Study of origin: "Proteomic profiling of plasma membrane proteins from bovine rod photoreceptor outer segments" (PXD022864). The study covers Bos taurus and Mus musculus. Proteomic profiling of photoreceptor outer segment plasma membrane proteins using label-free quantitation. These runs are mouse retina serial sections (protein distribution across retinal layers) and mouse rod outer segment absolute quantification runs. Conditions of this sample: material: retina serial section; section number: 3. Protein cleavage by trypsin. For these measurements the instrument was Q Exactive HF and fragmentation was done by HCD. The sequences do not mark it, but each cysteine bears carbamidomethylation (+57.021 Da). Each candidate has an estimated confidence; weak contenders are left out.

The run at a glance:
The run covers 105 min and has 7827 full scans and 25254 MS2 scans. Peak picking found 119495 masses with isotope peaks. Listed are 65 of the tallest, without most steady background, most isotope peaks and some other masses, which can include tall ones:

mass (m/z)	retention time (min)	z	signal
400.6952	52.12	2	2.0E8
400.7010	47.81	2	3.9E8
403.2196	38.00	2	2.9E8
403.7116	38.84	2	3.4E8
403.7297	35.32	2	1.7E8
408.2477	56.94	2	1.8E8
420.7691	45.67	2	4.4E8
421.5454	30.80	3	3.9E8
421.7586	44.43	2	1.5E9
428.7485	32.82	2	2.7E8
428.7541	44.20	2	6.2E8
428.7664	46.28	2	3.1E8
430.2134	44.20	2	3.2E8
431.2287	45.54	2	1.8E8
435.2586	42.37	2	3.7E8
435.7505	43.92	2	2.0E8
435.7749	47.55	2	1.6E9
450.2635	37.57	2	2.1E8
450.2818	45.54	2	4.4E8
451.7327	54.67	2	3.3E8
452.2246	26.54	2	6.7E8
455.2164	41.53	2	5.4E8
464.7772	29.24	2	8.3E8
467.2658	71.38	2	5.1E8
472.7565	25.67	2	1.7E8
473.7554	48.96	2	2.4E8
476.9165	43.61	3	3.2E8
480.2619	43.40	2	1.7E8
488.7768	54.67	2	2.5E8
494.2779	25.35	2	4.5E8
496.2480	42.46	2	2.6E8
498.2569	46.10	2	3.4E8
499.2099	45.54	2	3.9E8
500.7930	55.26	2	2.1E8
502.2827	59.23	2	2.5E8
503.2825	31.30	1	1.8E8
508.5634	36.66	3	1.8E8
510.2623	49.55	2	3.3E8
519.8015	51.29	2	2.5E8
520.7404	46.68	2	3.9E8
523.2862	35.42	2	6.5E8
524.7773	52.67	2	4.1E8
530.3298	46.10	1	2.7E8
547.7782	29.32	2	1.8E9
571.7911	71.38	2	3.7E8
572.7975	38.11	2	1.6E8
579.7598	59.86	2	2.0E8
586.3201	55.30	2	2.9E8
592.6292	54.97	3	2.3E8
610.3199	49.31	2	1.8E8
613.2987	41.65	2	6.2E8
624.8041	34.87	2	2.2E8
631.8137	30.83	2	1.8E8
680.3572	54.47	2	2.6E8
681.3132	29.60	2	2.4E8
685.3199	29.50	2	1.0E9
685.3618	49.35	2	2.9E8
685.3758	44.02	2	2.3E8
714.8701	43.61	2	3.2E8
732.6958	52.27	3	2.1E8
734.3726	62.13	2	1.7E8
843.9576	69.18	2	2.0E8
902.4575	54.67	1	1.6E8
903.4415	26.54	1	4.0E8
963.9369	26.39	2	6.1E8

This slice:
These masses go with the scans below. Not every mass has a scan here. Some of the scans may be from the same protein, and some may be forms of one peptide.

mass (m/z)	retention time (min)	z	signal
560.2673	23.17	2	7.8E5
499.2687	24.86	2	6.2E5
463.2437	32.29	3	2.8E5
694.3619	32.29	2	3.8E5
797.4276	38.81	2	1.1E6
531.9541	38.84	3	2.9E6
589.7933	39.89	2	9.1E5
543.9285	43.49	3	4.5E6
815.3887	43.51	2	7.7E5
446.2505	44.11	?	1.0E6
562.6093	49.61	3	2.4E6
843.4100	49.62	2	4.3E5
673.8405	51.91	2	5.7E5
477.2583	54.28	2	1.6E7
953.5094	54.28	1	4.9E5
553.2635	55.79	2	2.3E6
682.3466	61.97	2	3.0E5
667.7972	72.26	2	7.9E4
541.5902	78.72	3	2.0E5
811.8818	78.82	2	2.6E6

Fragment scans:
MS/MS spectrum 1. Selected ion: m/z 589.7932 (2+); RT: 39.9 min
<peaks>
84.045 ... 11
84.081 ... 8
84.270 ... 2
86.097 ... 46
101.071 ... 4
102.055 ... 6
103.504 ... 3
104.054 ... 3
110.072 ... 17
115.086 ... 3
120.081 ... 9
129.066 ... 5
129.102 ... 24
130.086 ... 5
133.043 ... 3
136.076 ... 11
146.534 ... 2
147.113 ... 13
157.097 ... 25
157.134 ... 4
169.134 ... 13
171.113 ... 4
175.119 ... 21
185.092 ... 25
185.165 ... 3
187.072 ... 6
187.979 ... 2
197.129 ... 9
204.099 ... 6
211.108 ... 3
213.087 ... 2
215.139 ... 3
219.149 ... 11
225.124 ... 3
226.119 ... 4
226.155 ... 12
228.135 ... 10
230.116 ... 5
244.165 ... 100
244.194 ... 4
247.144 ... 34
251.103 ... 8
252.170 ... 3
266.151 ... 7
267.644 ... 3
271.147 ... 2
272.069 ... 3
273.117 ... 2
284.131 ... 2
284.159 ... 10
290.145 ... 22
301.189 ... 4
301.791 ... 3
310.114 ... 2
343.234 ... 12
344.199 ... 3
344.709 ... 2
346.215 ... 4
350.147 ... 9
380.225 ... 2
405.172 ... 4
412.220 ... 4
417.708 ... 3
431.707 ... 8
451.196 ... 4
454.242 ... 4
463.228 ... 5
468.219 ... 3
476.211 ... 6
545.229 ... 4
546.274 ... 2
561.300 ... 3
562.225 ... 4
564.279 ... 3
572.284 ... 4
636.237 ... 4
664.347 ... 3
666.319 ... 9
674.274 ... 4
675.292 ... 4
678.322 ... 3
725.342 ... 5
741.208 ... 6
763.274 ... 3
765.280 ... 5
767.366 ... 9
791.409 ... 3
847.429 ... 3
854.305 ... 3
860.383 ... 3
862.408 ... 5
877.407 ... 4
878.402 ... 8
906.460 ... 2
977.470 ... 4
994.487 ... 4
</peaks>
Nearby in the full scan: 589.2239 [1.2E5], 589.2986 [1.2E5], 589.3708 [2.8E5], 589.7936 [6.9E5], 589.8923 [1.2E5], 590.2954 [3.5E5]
Proposed sequence: SPVQTPDHINA [99%]
Ion assignments:
y2: 204.099
y4: 454.242
y6: 666.319
y7: 767.366
y9: 994.487
y10 2+: 546.274
b2: 185.092
b3: 284.159
b4: 412.220
b7: 725.342
b8: 862.408
b8 2+: 431.707
y2-NH3: 187.072
y8-H2O: 877.407
y8-NH3: 878.402
y9-NH3: 977.470
b3-H2O: 266.151
a2: 157.097
int(PDH): 350.147
int(TPDH): 451.196
int(PDHI): 463.228
immonium Q-NH3: 84.045
immonium L/I: 86.097
immonium Q: 101.071
immonium H: 110.072

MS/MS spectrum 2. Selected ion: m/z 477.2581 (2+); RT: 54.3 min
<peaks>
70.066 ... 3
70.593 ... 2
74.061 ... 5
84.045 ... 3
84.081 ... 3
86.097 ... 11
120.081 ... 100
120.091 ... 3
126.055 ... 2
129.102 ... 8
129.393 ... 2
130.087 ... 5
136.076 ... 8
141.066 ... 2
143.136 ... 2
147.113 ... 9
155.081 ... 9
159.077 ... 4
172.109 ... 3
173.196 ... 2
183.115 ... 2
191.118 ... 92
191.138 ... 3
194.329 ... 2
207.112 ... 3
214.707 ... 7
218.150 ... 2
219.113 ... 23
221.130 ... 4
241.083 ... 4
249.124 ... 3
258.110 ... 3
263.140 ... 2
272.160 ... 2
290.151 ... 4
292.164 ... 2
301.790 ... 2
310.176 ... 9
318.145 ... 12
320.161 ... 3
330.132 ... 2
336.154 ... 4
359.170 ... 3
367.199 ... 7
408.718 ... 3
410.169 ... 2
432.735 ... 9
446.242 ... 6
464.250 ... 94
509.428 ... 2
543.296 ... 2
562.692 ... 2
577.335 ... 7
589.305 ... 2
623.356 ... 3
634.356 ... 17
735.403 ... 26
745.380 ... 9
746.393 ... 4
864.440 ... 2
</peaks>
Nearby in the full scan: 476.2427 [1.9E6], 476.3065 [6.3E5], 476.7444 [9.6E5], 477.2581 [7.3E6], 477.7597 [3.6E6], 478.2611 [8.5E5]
Proposed sequence: AFTGLPGYK [99%]
Ion assignments:
y1: 147.113
y2: 310.176
y3: 367.199
y4: 464.250
y5: 577.335
y6: 634.356
y7: 735.403
b2: 219.113
b3: 320.161
y1-H2O: 129.102
y1-NH3: 130.087
y4-H2O: 446.242
y8-H2O 2+: 432.735
b4-H2O: 359.170
a2: 191.118
a3: 292.164
int(TG-H2O): 141.066
int(PG): 155.081
int(TG): 159.077
int(FT-CO): 221.130
int(FT): 249.124
int(TGL): 272.160
int(PGY): 318.145
immonium P: 70.066
immonium T: 74.061
immonium K-NH3: 84.081
immonium L/I: 86.097
immonium F: 120.081
immonium Y: 136.076

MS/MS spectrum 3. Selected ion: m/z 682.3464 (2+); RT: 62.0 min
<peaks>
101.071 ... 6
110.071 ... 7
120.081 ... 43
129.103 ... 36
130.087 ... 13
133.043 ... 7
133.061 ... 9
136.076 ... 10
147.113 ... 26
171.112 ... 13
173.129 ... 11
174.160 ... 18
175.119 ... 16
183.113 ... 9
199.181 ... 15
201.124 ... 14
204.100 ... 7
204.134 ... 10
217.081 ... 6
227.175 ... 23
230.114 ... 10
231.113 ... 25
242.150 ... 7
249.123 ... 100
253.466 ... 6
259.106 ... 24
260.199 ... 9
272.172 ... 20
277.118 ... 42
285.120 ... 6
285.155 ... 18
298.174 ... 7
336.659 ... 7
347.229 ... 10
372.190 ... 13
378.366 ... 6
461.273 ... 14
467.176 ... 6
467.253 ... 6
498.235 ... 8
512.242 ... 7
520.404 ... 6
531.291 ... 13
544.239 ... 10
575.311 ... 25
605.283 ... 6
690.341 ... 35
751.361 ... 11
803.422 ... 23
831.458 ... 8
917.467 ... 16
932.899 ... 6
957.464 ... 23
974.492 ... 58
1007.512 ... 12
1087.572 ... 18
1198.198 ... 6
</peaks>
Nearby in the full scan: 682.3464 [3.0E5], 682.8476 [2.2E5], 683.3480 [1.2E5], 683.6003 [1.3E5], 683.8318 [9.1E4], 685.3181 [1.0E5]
Proposed sequence: EFLGNLDNNSLK [99%]
Ion assignments:
y1: 147.113
y2: 260.199
y3: 347.229
y4: 461.273
y5: 575.311
y6: 690.341
y7: 803.422
y8: 917.467
y9: 974.492
y10: 1087.572
b2: 277.118
y1-H2O: 129.103
y1-NH3: 130.087
y9-NH3: 957.464
b2-H2O: 259.106
b3-H2O: 372.190
b5-NH3: 544.239
a2: 249.123
int(LG): 171.112
int(SL-CO): 173.129
int(SL-H2O): 183.113
int(SL): 201.124
int(LGN): 285.155
immonium F: 120.081

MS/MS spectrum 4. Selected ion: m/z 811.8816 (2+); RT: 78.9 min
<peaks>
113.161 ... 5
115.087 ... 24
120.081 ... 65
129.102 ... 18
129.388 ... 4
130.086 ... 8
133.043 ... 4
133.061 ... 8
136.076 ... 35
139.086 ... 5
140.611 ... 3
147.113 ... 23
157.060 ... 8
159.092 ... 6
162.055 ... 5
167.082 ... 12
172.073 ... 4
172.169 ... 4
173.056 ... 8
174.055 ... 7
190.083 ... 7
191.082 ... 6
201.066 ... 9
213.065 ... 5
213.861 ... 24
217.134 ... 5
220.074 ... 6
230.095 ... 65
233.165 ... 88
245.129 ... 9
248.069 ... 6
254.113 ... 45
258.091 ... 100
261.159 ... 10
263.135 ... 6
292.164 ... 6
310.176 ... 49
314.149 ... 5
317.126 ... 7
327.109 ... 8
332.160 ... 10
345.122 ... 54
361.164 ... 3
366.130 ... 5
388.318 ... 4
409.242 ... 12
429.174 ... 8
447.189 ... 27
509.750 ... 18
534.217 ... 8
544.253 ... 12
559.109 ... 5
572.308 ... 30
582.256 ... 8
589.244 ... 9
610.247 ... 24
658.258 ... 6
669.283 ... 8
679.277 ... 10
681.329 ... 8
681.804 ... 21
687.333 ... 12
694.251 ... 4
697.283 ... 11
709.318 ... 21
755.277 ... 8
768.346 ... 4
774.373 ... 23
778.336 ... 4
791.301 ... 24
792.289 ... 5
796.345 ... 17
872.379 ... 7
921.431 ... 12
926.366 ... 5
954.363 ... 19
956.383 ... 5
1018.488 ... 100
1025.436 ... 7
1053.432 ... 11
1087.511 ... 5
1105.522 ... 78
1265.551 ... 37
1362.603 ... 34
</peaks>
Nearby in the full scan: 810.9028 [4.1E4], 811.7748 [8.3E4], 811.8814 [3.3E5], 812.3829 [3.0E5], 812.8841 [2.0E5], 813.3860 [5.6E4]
Proposed sequence: FIPCSPFSDYVYK [99%]
Ion assignments:
y1: 147.113
y2: 310.176
y3: 409.242
y4: 572.308
y5: 687.333
y6: 774.373
y7: 921.431
y8: 1018.488
y8 2+: 509.750
y9: 1105.522
y10: 1265.551
y11: 1362.603
y11 2+: 681.804
b2: 261.159
y1-H2O: 129.102
y1-NH3: 130.086
y2-H2O: 292.164
y9-H2O: 1087.511
y9-H2O 2+: 544.253
a2: 233.165
int(PF-CO): 217.134
int(CS-CO): 220.074
int(PC-CO): 230.095
int(PF): 245.129
int(CS): 248.069
int(PC): 258.091
int(SPF-H2O): 314.149
int(SPF): 332.160
int(PCS): 345.122
int(SDY): 366.130
int(PFSD): 447.189
int(PCSPF): 589.244
int(PFSDY): 610.247
int(PFSDYV): 709.318
immonium F: 120.081
immonium C(cam): 133.043
immonium Y: 136.076

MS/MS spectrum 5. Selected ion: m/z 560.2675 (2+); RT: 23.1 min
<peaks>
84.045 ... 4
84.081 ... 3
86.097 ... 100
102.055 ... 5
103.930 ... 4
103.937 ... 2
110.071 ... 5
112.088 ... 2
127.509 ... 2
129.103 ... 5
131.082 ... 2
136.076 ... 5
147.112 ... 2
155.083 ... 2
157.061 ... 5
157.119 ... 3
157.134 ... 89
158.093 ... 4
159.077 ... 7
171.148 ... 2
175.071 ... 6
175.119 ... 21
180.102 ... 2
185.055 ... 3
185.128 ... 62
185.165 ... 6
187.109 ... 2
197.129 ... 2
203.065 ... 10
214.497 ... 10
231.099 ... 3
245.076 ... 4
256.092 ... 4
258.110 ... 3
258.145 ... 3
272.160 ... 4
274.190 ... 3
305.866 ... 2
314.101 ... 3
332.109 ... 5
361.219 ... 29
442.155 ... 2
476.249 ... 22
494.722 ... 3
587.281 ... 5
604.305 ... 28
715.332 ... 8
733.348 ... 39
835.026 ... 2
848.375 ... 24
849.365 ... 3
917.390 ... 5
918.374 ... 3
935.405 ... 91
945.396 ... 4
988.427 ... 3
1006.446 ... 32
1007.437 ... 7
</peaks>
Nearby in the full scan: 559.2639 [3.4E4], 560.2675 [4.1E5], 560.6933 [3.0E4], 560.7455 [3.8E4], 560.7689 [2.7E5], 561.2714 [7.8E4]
Proposed sequence: LASDEQDSVR [99%]
Ion assignments:
y1: 175.119
y2: 274.190
y3: 361.219
y4: 476.249
y5: 604.305
y6: 733.348
y7: 848.375
y8: 935.405
y9: 1006.446
b2: 185.128
b3: 272.160
y1-NH3: 158.093
y5-NH3: 587.281
y6-H2O: 715.332
y8-H2O: 917.390
y8-NH3: 918.374
y9-H2O: 988.427
y9-H2O 2+: 494.722
a2: 157.134
int(AS-CO): 131.082
int(AS): 159.077
int(SD-CO): 175.071
int(SD-H2O): 185.055
int(SV): 187.109
int(SD): 203.065
int(DE): 245.076
int(EQ): 258.110
int(SDE-H2O): 314.101
int(SDE): 332.109
immonium E-H2O: 84.045
immonium L/I: 86.097
immonium E: 102.055
immonium R-NH3: 112.088

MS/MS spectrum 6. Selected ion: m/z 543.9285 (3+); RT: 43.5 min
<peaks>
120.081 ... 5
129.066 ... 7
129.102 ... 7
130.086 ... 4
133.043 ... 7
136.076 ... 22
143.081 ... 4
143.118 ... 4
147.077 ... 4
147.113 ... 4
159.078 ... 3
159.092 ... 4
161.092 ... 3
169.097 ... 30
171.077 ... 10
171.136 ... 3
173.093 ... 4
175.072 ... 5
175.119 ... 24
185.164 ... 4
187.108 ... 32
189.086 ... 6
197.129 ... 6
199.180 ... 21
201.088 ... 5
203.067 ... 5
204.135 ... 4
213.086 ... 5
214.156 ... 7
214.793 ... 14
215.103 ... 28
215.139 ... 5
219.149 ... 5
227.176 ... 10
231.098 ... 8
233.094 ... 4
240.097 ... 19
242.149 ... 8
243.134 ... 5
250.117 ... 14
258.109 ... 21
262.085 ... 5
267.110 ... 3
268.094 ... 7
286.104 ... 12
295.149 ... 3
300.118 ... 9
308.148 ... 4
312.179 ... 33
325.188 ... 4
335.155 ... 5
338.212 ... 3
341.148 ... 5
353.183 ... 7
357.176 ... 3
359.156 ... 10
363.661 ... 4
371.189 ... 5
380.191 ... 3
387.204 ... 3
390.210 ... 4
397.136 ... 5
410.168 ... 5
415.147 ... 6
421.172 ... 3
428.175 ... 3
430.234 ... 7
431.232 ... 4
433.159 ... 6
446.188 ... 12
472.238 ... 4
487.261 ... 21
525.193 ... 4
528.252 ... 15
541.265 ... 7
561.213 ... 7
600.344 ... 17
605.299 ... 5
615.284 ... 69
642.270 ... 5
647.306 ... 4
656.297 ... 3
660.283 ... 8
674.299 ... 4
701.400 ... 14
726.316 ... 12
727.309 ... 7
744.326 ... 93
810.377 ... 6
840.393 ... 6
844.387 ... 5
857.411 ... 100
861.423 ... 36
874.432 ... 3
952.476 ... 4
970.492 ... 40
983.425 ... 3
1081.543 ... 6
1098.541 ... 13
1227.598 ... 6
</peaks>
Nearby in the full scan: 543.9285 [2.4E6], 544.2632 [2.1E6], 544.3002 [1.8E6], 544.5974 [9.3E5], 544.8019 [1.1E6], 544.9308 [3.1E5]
Proposed sequence: VDSTEQIIESSEHR [99%]
Ion assignments:
y1: 175.119
y2: 312.179
y4: 528.252
y5: 615.284
y5 2+: 308.148
y6: 744.326
y7: 857.411
y8: 970.492
y10: 1227.598
b2: 215.103
b6: 660.283
y2-NH3: 295.149
y6-H2O: 726.316
y6-H2O 2+: 363.661
y7-NH3: 840.393
y8-H2O: 952.476
y9-NH3 2+: 541.265
y10-H2O 2+: 605.299
b6-H2O: 642.270
a2: 187.108
int(SS-CO): 147.077
int(ST-CO): 161.092
int(ST-H2O): 171.077
int(SS): 175.072
int(ST): 189.086
int(II-CO): 199.180
int(DS): 203.067
int(TE-H2O): 213.086
int(QI-CO): 214.156
int(IE-CO): 215.139
int(II): 227.176
int(TE): 231.098
int(EQ-H2O): 240.097
int(QI): 242.149
int(IE): 243.134
int(EQ): 258.109
int(EH): 267.110
int(TEQ-H2O): 341.148
int(TEQ): 359.156
int(DSTE): 433.159
int(STEQ): 446.188
int(TEQI): 472.238

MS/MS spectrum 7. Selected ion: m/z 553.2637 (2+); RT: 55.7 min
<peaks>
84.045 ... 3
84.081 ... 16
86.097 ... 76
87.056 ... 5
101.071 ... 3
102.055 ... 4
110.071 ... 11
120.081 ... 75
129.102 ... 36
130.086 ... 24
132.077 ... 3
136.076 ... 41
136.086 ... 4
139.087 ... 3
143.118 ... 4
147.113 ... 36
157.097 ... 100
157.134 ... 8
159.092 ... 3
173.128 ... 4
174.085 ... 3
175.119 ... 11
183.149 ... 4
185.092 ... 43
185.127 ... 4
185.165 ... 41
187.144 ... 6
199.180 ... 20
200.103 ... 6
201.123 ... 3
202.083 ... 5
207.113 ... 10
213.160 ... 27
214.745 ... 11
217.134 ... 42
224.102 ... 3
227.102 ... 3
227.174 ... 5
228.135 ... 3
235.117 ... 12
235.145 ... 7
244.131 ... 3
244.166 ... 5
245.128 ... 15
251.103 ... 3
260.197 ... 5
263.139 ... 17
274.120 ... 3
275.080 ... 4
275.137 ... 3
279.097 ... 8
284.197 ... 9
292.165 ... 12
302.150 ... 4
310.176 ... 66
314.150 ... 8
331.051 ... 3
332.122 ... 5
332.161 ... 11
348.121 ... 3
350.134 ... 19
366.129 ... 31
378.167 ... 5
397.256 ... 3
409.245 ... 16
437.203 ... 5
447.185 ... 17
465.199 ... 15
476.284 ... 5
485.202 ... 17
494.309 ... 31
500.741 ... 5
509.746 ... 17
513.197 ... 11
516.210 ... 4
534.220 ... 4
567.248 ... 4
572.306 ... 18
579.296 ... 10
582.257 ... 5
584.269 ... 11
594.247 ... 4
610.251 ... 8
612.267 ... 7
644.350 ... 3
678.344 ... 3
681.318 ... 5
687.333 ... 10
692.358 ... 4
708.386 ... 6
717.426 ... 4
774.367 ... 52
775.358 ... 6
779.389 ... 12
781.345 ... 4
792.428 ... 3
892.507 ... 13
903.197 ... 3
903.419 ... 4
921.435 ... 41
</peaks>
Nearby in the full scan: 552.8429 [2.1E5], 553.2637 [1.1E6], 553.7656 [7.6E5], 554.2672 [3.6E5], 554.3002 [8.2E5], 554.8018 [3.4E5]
Against scan 4, this peptide measures about 517.24 Da lighter. Shared peaks include that scan's y1, y2, y3, y4, y5, y6, y7 and y8 2+.
Proposed sequence: SPFSDYVYK [99%]
Ion assignments:
y1: 147.113
y2: 310.176
y3: 409.245
y4: 572.306
y5: 687.333
y6: 774.367
y7: 921.435
y8 2+: 509.746
b2: 185.092
b3: 332.161
b5: 534.220
y1-H2O: 129.102
y1-NH3: 130.086
y2-H2O: 292.165
y7-H2O: 903.419
y8-H2O 2+: 500.741
b3-H2O: 314.150
b5-H2O: 516.210
a2: 157.097
int(PF-CO): 217.134
int(YV-CO): 235.145
int(PF): 245.128
int(DY-CO): 251.103
int(YV): 263.139
int(DY): 279.097
int(FSD-H2O): 332.122
int(SDY-H2O): 348.121
int(FSD): 350.134
int(SDY): 366.129
int(DYV): 378.167
int(PFSD): 447.185
int(SDYV): 465.199
int(FSDY): 513.197
int(PFSDY): 610.251
immonium K-NH3: 84.081
immonium F: 120.081
immonium Y: 136.076

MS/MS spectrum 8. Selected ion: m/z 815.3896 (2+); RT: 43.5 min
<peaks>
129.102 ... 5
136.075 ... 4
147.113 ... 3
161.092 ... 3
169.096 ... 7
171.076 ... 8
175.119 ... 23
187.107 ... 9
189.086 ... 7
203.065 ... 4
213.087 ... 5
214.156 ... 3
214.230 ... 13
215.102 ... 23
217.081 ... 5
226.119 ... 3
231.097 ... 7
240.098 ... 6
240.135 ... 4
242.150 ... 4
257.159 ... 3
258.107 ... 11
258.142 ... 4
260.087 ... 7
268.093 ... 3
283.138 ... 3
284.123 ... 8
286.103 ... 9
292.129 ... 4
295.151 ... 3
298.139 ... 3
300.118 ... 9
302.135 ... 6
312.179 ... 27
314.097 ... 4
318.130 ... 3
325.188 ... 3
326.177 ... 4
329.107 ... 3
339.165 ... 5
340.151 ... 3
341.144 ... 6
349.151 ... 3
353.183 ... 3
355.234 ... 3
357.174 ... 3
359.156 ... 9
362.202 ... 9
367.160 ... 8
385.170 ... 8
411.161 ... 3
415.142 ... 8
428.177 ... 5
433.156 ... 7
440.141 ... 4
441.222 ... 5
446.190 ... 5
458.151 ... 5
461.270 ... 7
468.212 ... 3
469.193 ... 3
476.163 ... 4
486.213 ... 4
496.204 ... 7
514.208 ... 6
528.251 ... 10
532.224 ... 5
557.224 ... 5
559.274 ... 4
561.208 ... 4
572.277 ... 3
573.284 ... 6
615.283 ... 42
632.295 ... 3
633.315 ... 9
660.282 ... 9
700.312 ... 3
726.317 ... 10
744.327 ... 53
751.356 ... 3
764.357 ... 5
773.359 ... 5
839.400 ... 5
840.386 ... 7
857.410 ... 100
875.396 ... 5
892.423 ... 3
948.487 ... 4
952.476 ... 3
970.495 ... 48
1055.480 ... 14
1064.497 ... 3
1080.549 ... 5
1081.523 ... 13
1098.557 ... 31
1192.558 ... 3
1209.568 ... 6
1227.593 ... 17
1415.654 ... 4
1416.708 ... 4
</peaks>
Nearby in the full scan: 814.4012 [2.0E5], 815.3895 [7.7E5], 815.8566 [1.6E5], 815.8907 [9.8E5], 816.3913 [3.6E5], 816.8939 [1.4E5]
Same neutral mass as scan 6, in a different charge state and at about the same time. Shared peaks include scan 6's y1, y2, y4, y5, y6, y7, y8 and y10.
Proposed sequence: VDSTEQIIESSEHR [99%]
Ion assignments:
y1: 175.119
y2: 312.179
y3: 441.222
y4: 528.251
y5: 615.283
y6: 744.327
y7: 857.410
y8: 970.495
y9: 1098.557
y10: 1227.593
b2: 215.102
b3: 302.135
b5: 532.224
b6: 660.282
b7: 773.359
y2-NH3: 295.151
y6-H2O: 726.317
y7-H2O: 839.400
y7-NH3: 840.386
y8-H2O: 952.476
y9-H2O: 1080.549
y9-NH3: 1081.523
b3-H2O: 284.123
b4-H2O: 385.170
b5-H2O: 514.208
a2: 187.107
int(ST-CO): 161.092
int(ST-H2O): 171.076
int(ST): 189.086
int(DS): 203.065
int(TE-H2O): 213.087
int(QI-CO): 214.156
int(ES): 217.081
int(TE): 231.097
int(EQ-H2O): 240.098
int(QI): 242.150
int(EQ): 258.107
int(STE-H2O): 300.118
int(STE): 318.130
int(TEQ-H2O): 341.144
int(QII): 355.234
int(TEQ): 359.156
int(DSTE): 433.156
int(STEQ): 446.190

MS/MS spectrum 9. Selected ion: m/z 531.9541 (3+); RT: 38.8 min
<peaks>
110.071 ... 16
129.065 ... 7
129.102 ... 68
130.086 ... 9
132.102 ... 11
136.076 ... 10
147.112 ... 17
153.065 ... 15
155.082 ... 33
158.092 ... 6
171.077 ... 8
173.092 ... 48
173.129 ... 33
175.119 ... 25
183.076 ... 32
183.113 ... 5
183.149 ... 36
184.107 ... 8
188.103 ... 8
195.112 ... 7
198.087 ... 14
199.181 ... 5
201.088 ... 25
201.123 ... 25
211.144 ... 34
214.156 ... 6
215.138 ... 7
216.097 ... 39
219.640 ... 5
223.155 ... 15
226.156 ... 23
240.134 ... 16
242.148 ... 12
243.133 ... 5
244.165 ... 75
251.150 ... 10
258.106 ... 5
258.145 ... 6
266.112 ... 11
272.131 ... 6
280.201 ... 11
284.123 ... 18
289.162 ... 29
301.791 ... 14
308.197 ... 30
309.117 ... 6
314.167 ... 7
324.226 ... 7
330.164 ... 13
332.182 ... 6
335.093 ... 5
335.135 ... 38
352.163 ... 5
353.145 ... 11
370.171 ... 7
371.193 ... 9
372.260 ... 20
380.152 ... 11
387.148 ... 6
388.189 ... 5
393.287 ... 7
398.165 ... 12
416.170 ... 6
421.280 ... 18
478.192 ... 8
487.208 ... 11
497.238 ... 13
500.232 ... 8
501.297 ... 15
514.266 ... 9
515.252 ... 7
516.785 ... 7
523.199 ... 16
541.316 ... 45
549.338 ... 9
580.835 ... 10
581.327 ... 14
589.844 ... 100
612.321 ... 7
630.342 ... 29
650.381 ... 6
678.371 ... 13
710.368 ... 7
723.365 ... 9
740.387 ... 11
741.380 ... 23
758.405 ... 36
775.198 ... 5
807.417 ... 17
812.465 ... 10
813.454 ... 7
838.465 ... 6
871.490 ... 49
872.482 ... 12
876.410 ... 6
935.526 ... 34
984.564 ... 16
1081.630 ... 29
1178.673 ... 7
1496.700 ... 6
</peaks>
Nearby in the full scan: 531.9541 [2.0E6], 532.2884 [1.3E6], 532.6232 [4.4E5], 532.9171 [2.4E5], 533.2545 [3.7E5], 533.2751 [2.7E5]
Proposed sequence: EATNPPIIQEEKPK [99%]
Ion assignments:
y1: 147.112
y2: 244.165
y3: 372.260
y4: 501.297
y5: 630.342
y6: 758.405
y7: 871.490
y8: 984.564
y9: 1081.630
y9 2+: 541.316
y10: 1178.673
y10 2+: 589.844
b2: 201.088
b4: 416.170
b7: 723.365
y1-H2O: 129.102
y1-NH3: 130.086
y2-H2O: 226.156
y4-H2O 2+: 242.148
y6-H2O: 740.387
y6-NH3: 741.380
y6-NH3 2+: 371.193
y10-H2O 2+: 580.835
y10-NH3 2+: 581.327
b2-H2O: 183.076
b3-H2O: 284.123
b4-H2O: 398.165
a2: 173.092
int(PI-CO): 183.149
int(TN-CO): 188.103
int(PP): 195.112
int(TN-H2O): 198.087
int(PI): 211.144
int(TN): 216.097
int(EK-H2O): 240.134
int(QE): 258.106
int(EK): 258.145
int(PPI): 308.197
int(PII): 324.226
int(QEE): 387.148
int(PPII): 421.280
int(IQEE): 500.232
int(PPIIQ): 549.338
int(PIIQEE): 710.368

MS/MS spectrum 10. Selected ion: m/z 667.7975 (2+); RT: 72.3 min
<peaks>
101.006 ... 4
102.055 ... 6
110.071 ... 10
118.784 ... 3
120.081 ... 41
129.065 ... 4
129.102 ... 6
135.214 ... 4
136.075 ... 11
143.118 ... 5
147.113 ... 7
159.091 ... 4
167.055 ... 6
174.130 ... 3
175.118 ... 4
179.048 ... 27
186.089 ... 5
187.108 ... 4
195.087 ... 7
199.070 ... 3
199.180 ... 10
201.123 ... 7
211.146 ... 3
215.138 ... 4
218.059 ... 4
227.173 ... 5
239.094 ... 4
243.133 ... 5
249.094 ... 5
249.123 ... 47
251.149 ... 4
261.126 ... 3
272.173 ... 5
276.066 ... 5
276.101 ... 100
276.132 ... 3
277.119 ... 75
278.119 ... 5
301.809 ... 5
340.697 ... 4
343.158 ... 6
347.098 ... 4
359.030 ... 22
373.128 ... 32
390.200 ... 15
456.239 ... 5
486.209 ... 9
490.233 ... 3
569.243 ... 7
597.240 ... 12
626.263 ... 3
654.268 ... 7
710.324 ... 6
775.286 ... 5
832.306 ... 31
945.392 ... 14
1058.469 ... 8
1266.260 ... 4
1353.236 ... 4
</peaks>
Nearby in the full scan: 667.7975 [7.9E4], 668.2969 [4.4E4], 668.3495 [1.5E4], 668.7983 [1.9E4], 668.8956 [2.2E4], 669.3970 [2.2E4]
Proposed sequence: FELLGCELHGC [99%]
Ion assignments:
y1: 179.048
y3: 373.128
y4: 486.209
y6: 775.286
y7: 832.306
y8: 945.392
y9: 1058.469
b2: 277.119
b3: 390.200
y2-H2O: 218.059
y5-H2O: 597.240
a2: 249.123
int(HG): 195.087
int(LL-CO): 199.180
int(EL-CO): 215.138
int(LL): 227.173
int(EL): 243.133
int(LH): 251.149
immonium E: 102.055
immonium H: 110.071
immonium F: 120.081

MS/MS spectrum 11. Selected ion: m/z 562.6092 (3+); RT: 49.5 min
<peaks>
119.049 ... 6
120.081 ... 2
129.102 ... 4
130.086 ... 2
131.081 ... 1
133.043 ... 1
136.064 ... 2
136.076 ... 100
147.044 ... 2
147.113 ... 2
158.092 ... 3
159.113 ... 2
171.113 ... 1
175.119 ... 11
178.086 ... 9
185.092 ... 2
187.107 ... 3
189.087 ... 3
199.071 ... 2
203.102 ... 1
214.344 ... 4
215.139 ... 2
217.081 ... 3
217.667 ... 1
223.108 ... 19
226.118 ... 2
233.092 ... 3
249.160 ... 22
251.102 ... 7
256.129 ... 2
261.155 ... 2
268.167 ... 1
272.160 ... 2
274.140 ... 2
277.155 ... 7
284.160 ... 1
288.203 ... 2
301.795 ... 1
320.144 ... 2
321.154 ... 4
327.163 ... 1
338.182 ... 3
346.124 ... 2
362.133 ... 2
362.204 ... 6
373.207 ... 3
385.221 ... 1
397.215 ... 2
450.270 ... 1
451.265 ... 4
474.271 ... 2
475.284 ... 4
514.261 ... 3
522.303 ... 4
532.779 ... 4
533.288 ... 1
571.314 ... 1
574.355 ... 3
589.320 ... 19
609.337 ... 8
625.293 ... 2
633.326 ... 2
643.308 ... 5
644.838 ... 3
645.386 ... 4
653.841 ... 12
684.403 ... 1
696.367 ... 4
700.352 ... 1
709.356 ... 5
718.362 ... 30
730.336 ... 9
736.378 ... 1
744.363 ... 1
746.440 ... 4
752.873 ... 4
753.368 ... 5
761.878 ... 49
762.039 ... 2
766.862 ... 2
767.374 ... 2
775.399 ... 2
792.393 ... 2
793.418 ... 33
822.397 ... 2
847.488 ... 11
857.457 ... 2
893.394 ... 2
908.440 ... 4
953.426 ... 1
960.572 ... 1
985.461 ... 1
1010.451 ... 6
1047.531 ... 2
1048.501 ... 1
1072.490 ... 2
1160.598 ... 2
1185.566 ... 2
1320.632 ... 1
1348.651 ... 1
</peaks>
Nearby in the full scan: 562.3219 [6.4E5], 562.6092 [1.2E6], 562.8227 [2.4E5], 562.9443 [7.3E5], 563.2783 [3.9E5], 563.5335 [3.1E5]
Proposed sequence: YSEELRDPSSALYR [99%]
Ion assignments:
y1: 175.119
y2: 338.182
y3: 451.265
y4: 522.303
y5: 609.337
y6: 696.367
y7: 793.418
y7 2+: 397.215
y8: 908.440
y9 2+: 532.779
y10 2+: 589.320
y11 2+: 653.841
y12 2+: 718.362
y13 2+: 761.878
b2: 251.102
b7: 893.394
b12: 1348.651
y1-NH3: 158.092
y2-NH3: 321.154
y7-H2O: 775.399
y9-NH3: 1047.531
y10-NH3: 1160.598
y11-H2O 2+: 644.838
y12-H2O 2+: 709.356
y13-H2O 2+: 752.873
y13-NH3 2+: 753.368
b2-H2O: 233.092
b3-H2O: 362.133
a2: 223.108
int(PS): 185.092
int(SE-CO): 189.087
int(SE-H2O): 199.071
int(SE): 217.081
int(LY-CO): 249.160
int(SAL): 272.160
int(LY): 277.155
int(SEE): 346.124
int(LRD): 385.221
int(ELRD): 514.261
immonium Y: 136.076

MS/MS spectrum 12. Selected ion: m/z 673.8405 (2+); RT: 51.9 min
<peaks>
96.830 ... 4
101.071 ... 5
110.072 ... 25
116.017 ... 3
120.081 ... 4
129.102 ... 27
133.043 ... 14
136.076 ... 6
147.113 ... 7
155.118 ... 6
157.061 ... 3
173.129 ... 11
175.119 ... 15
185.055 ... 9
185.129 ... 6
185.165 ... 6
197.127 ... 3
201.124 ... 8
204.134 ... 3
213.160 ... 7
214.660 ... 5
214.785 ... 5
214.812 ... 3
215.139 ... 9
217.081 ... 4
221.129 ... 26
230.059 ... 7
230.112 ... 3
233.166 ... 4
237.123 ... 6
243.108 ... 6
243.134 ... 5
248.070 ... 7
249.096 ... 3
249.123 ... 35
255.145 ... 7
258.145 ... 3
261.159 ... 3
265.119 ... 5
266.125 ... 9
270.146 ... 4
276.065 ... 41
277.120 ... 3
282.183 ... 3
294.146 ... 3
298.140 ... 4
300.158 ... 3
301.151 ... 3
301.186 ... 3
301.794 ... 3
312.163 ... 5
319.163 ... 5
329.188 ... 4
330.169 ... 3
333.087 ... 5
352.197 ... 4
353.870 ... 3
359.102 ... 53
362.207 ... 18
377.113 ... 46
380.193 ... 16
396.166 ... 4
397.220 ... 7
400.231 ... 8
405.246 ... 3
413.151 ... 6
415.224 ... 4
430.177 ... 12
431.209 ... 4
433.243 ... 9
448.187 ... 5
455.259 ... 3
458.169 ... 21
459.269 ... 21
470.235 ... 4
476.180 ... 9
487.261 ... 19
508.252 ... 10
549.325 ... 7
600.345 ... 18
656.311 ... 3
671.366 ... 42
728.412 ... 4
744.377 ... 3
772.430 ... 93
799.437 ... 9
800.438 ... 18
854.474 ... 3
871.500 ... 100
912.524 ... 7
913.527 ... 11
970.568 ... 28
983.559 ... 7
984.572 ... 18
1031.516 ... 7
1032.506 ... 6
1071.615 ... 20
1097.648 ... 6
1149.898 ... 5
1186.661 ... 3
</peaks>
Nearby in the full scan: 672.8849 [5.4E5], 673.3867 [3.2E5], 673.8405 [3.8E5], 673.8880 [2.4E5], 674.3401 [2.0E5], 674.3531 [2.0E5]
Proposed sequence: CDTVVTAISAGPR [99%]
Ion assignments:
y1: 175.119
y4: 400.231
y5: 487.261
y6: 600.345
y8: 772.430
y9: 871.500
y10: 970.568
y11: 1071.615
b2: 276.065
b3: 377.113
b4: 476.180
y2-NH3: 255.145
y3-NH3: 312.163
y5-NH3: 470.235
y9-NH3: 854.474
b3-H2O: 359.102
b4-H2O: 458.169
a1: 133.043
a2: 248.070
a4: 448.187
int(TV-CO): 173.129
int(AI): 185.129
int(TV): 201.124
int(DT): 217.081

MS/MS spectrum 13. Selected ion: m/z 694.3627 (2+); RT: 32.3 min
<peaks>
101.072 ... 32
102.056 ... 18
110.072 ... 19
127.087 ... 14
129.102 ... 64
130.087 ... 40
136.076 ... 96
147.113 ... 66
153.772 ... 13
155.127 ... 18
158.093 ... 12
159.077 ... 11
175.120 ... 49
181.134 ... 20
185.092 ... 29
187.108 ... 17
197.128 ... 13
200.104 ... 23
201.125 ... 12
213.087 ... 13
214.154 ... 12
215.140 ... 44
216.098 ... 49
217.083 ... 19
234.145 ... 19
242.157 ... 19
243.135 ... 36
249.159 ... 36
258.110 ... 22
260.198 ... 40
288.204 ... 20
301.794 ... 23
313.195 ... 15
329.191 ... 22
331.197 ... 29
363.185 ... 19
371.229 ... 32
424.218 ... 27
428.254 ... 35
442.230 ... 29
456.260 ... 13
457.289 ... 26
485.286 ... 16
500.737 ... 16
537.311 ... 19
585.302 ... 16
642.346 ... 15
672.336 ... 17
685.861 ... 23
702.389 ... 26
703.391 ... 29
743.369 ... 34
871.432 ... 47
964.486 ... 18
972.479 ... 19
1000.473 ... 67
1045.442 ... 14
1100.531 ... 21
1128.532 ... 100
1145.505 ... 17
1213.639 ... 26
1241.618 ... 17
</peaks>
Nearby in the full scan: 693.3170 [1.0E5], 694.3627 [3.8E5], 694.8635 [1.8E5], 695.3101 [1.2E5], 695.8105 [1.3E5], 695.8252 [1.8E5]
Proposed sequence: RGELESAQEQIK [99%]
Ion assignments:
y1: 147.113
y2: 260.198
b4: 456.260
b5: 585.302
b6: 672.336
b7: 743.369
b8: 871.432
b9: 1000.473
b9 2+: 500.737
b10: 1128.532
b11: 1241.618
y1-H2O: 129.102
y1-NH3: 130.087
y3-NH3: 371.229
b7-H2O 2+: 363.185
a9: 972.479
a10: 1100.531
immonium Q: 101.072
immonium E: 102.056

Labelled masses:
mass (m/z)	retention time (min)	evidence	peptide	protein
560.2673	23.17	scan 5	LASDEQDSVR	Ppp2r1a (or a close relative)
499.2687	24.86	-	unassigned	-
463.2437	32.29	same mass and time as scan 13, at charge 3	RGELESAQEQIK	Cep135
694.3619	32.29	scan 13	RGELESAQEQIK	Cep135
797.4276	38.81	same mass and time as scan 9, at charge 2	EATNPPIIQEEKPK	Pdia3
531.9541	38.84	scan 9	EATNPPIIQEEKPK	Pdia3
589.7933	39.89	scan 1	SPVQTPDHINA	Cep135
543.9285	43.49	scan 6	VDSTEQIIESSEHR	Impg2
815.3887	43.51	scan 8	VDSTEQIIESSEHR	Impg2
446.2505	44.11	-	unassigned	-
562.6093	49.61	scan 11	YSEELRDPSSALYR	Impg2
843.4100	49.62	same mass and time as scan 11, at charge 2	YSEELRDPSSALYR	Impg2
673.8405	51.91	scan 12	CDTVVTAISAGPR	Rars2
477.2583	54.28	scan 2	AFTGLPGYK	Impg2
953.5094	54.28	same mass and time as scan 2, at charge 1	AFTGLPGYK	Impg2
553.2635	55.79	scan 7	SPFSDYVYK	Dpysl3
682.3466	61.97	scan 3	EFLGNLDNNSLK	Mfge8
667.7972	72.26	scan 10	FELLGCELHGC	Mfge8
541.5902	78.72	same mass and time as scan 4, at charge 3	FIPCSPFSDYVYK	Dpysl3
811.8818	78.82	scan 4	FIPCSPFSDYVYK	Dpysl3

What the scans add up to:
- Scans 1 and 13: 2 peptides of Centrosomal protein of 135 kDa (Cep135, Q6P5D4). These scans cover residues 691-702 and 1130-1140 of its 1140 residues.
- Scans 2, 6, 8 and 11: 3 peptides of Interphotoreceptor matrix proteoglycan 2 (Impg2, Q80XH2). These scans cover residues 250-263, 276-284 and 661-674 of its 1243 residues.
- Scans 3 and 10: 2 peptides of Lactadherin (Mfge8, P21956). These scans cover residues 259-270 and 298-308 of its 463 residues.
- Scans 4 and 7: 2 peptides of Dihydropyrimidinase-related protein 3 (Dpysl3, Q62188). These scans cover residues 468-480 of its 570 residues.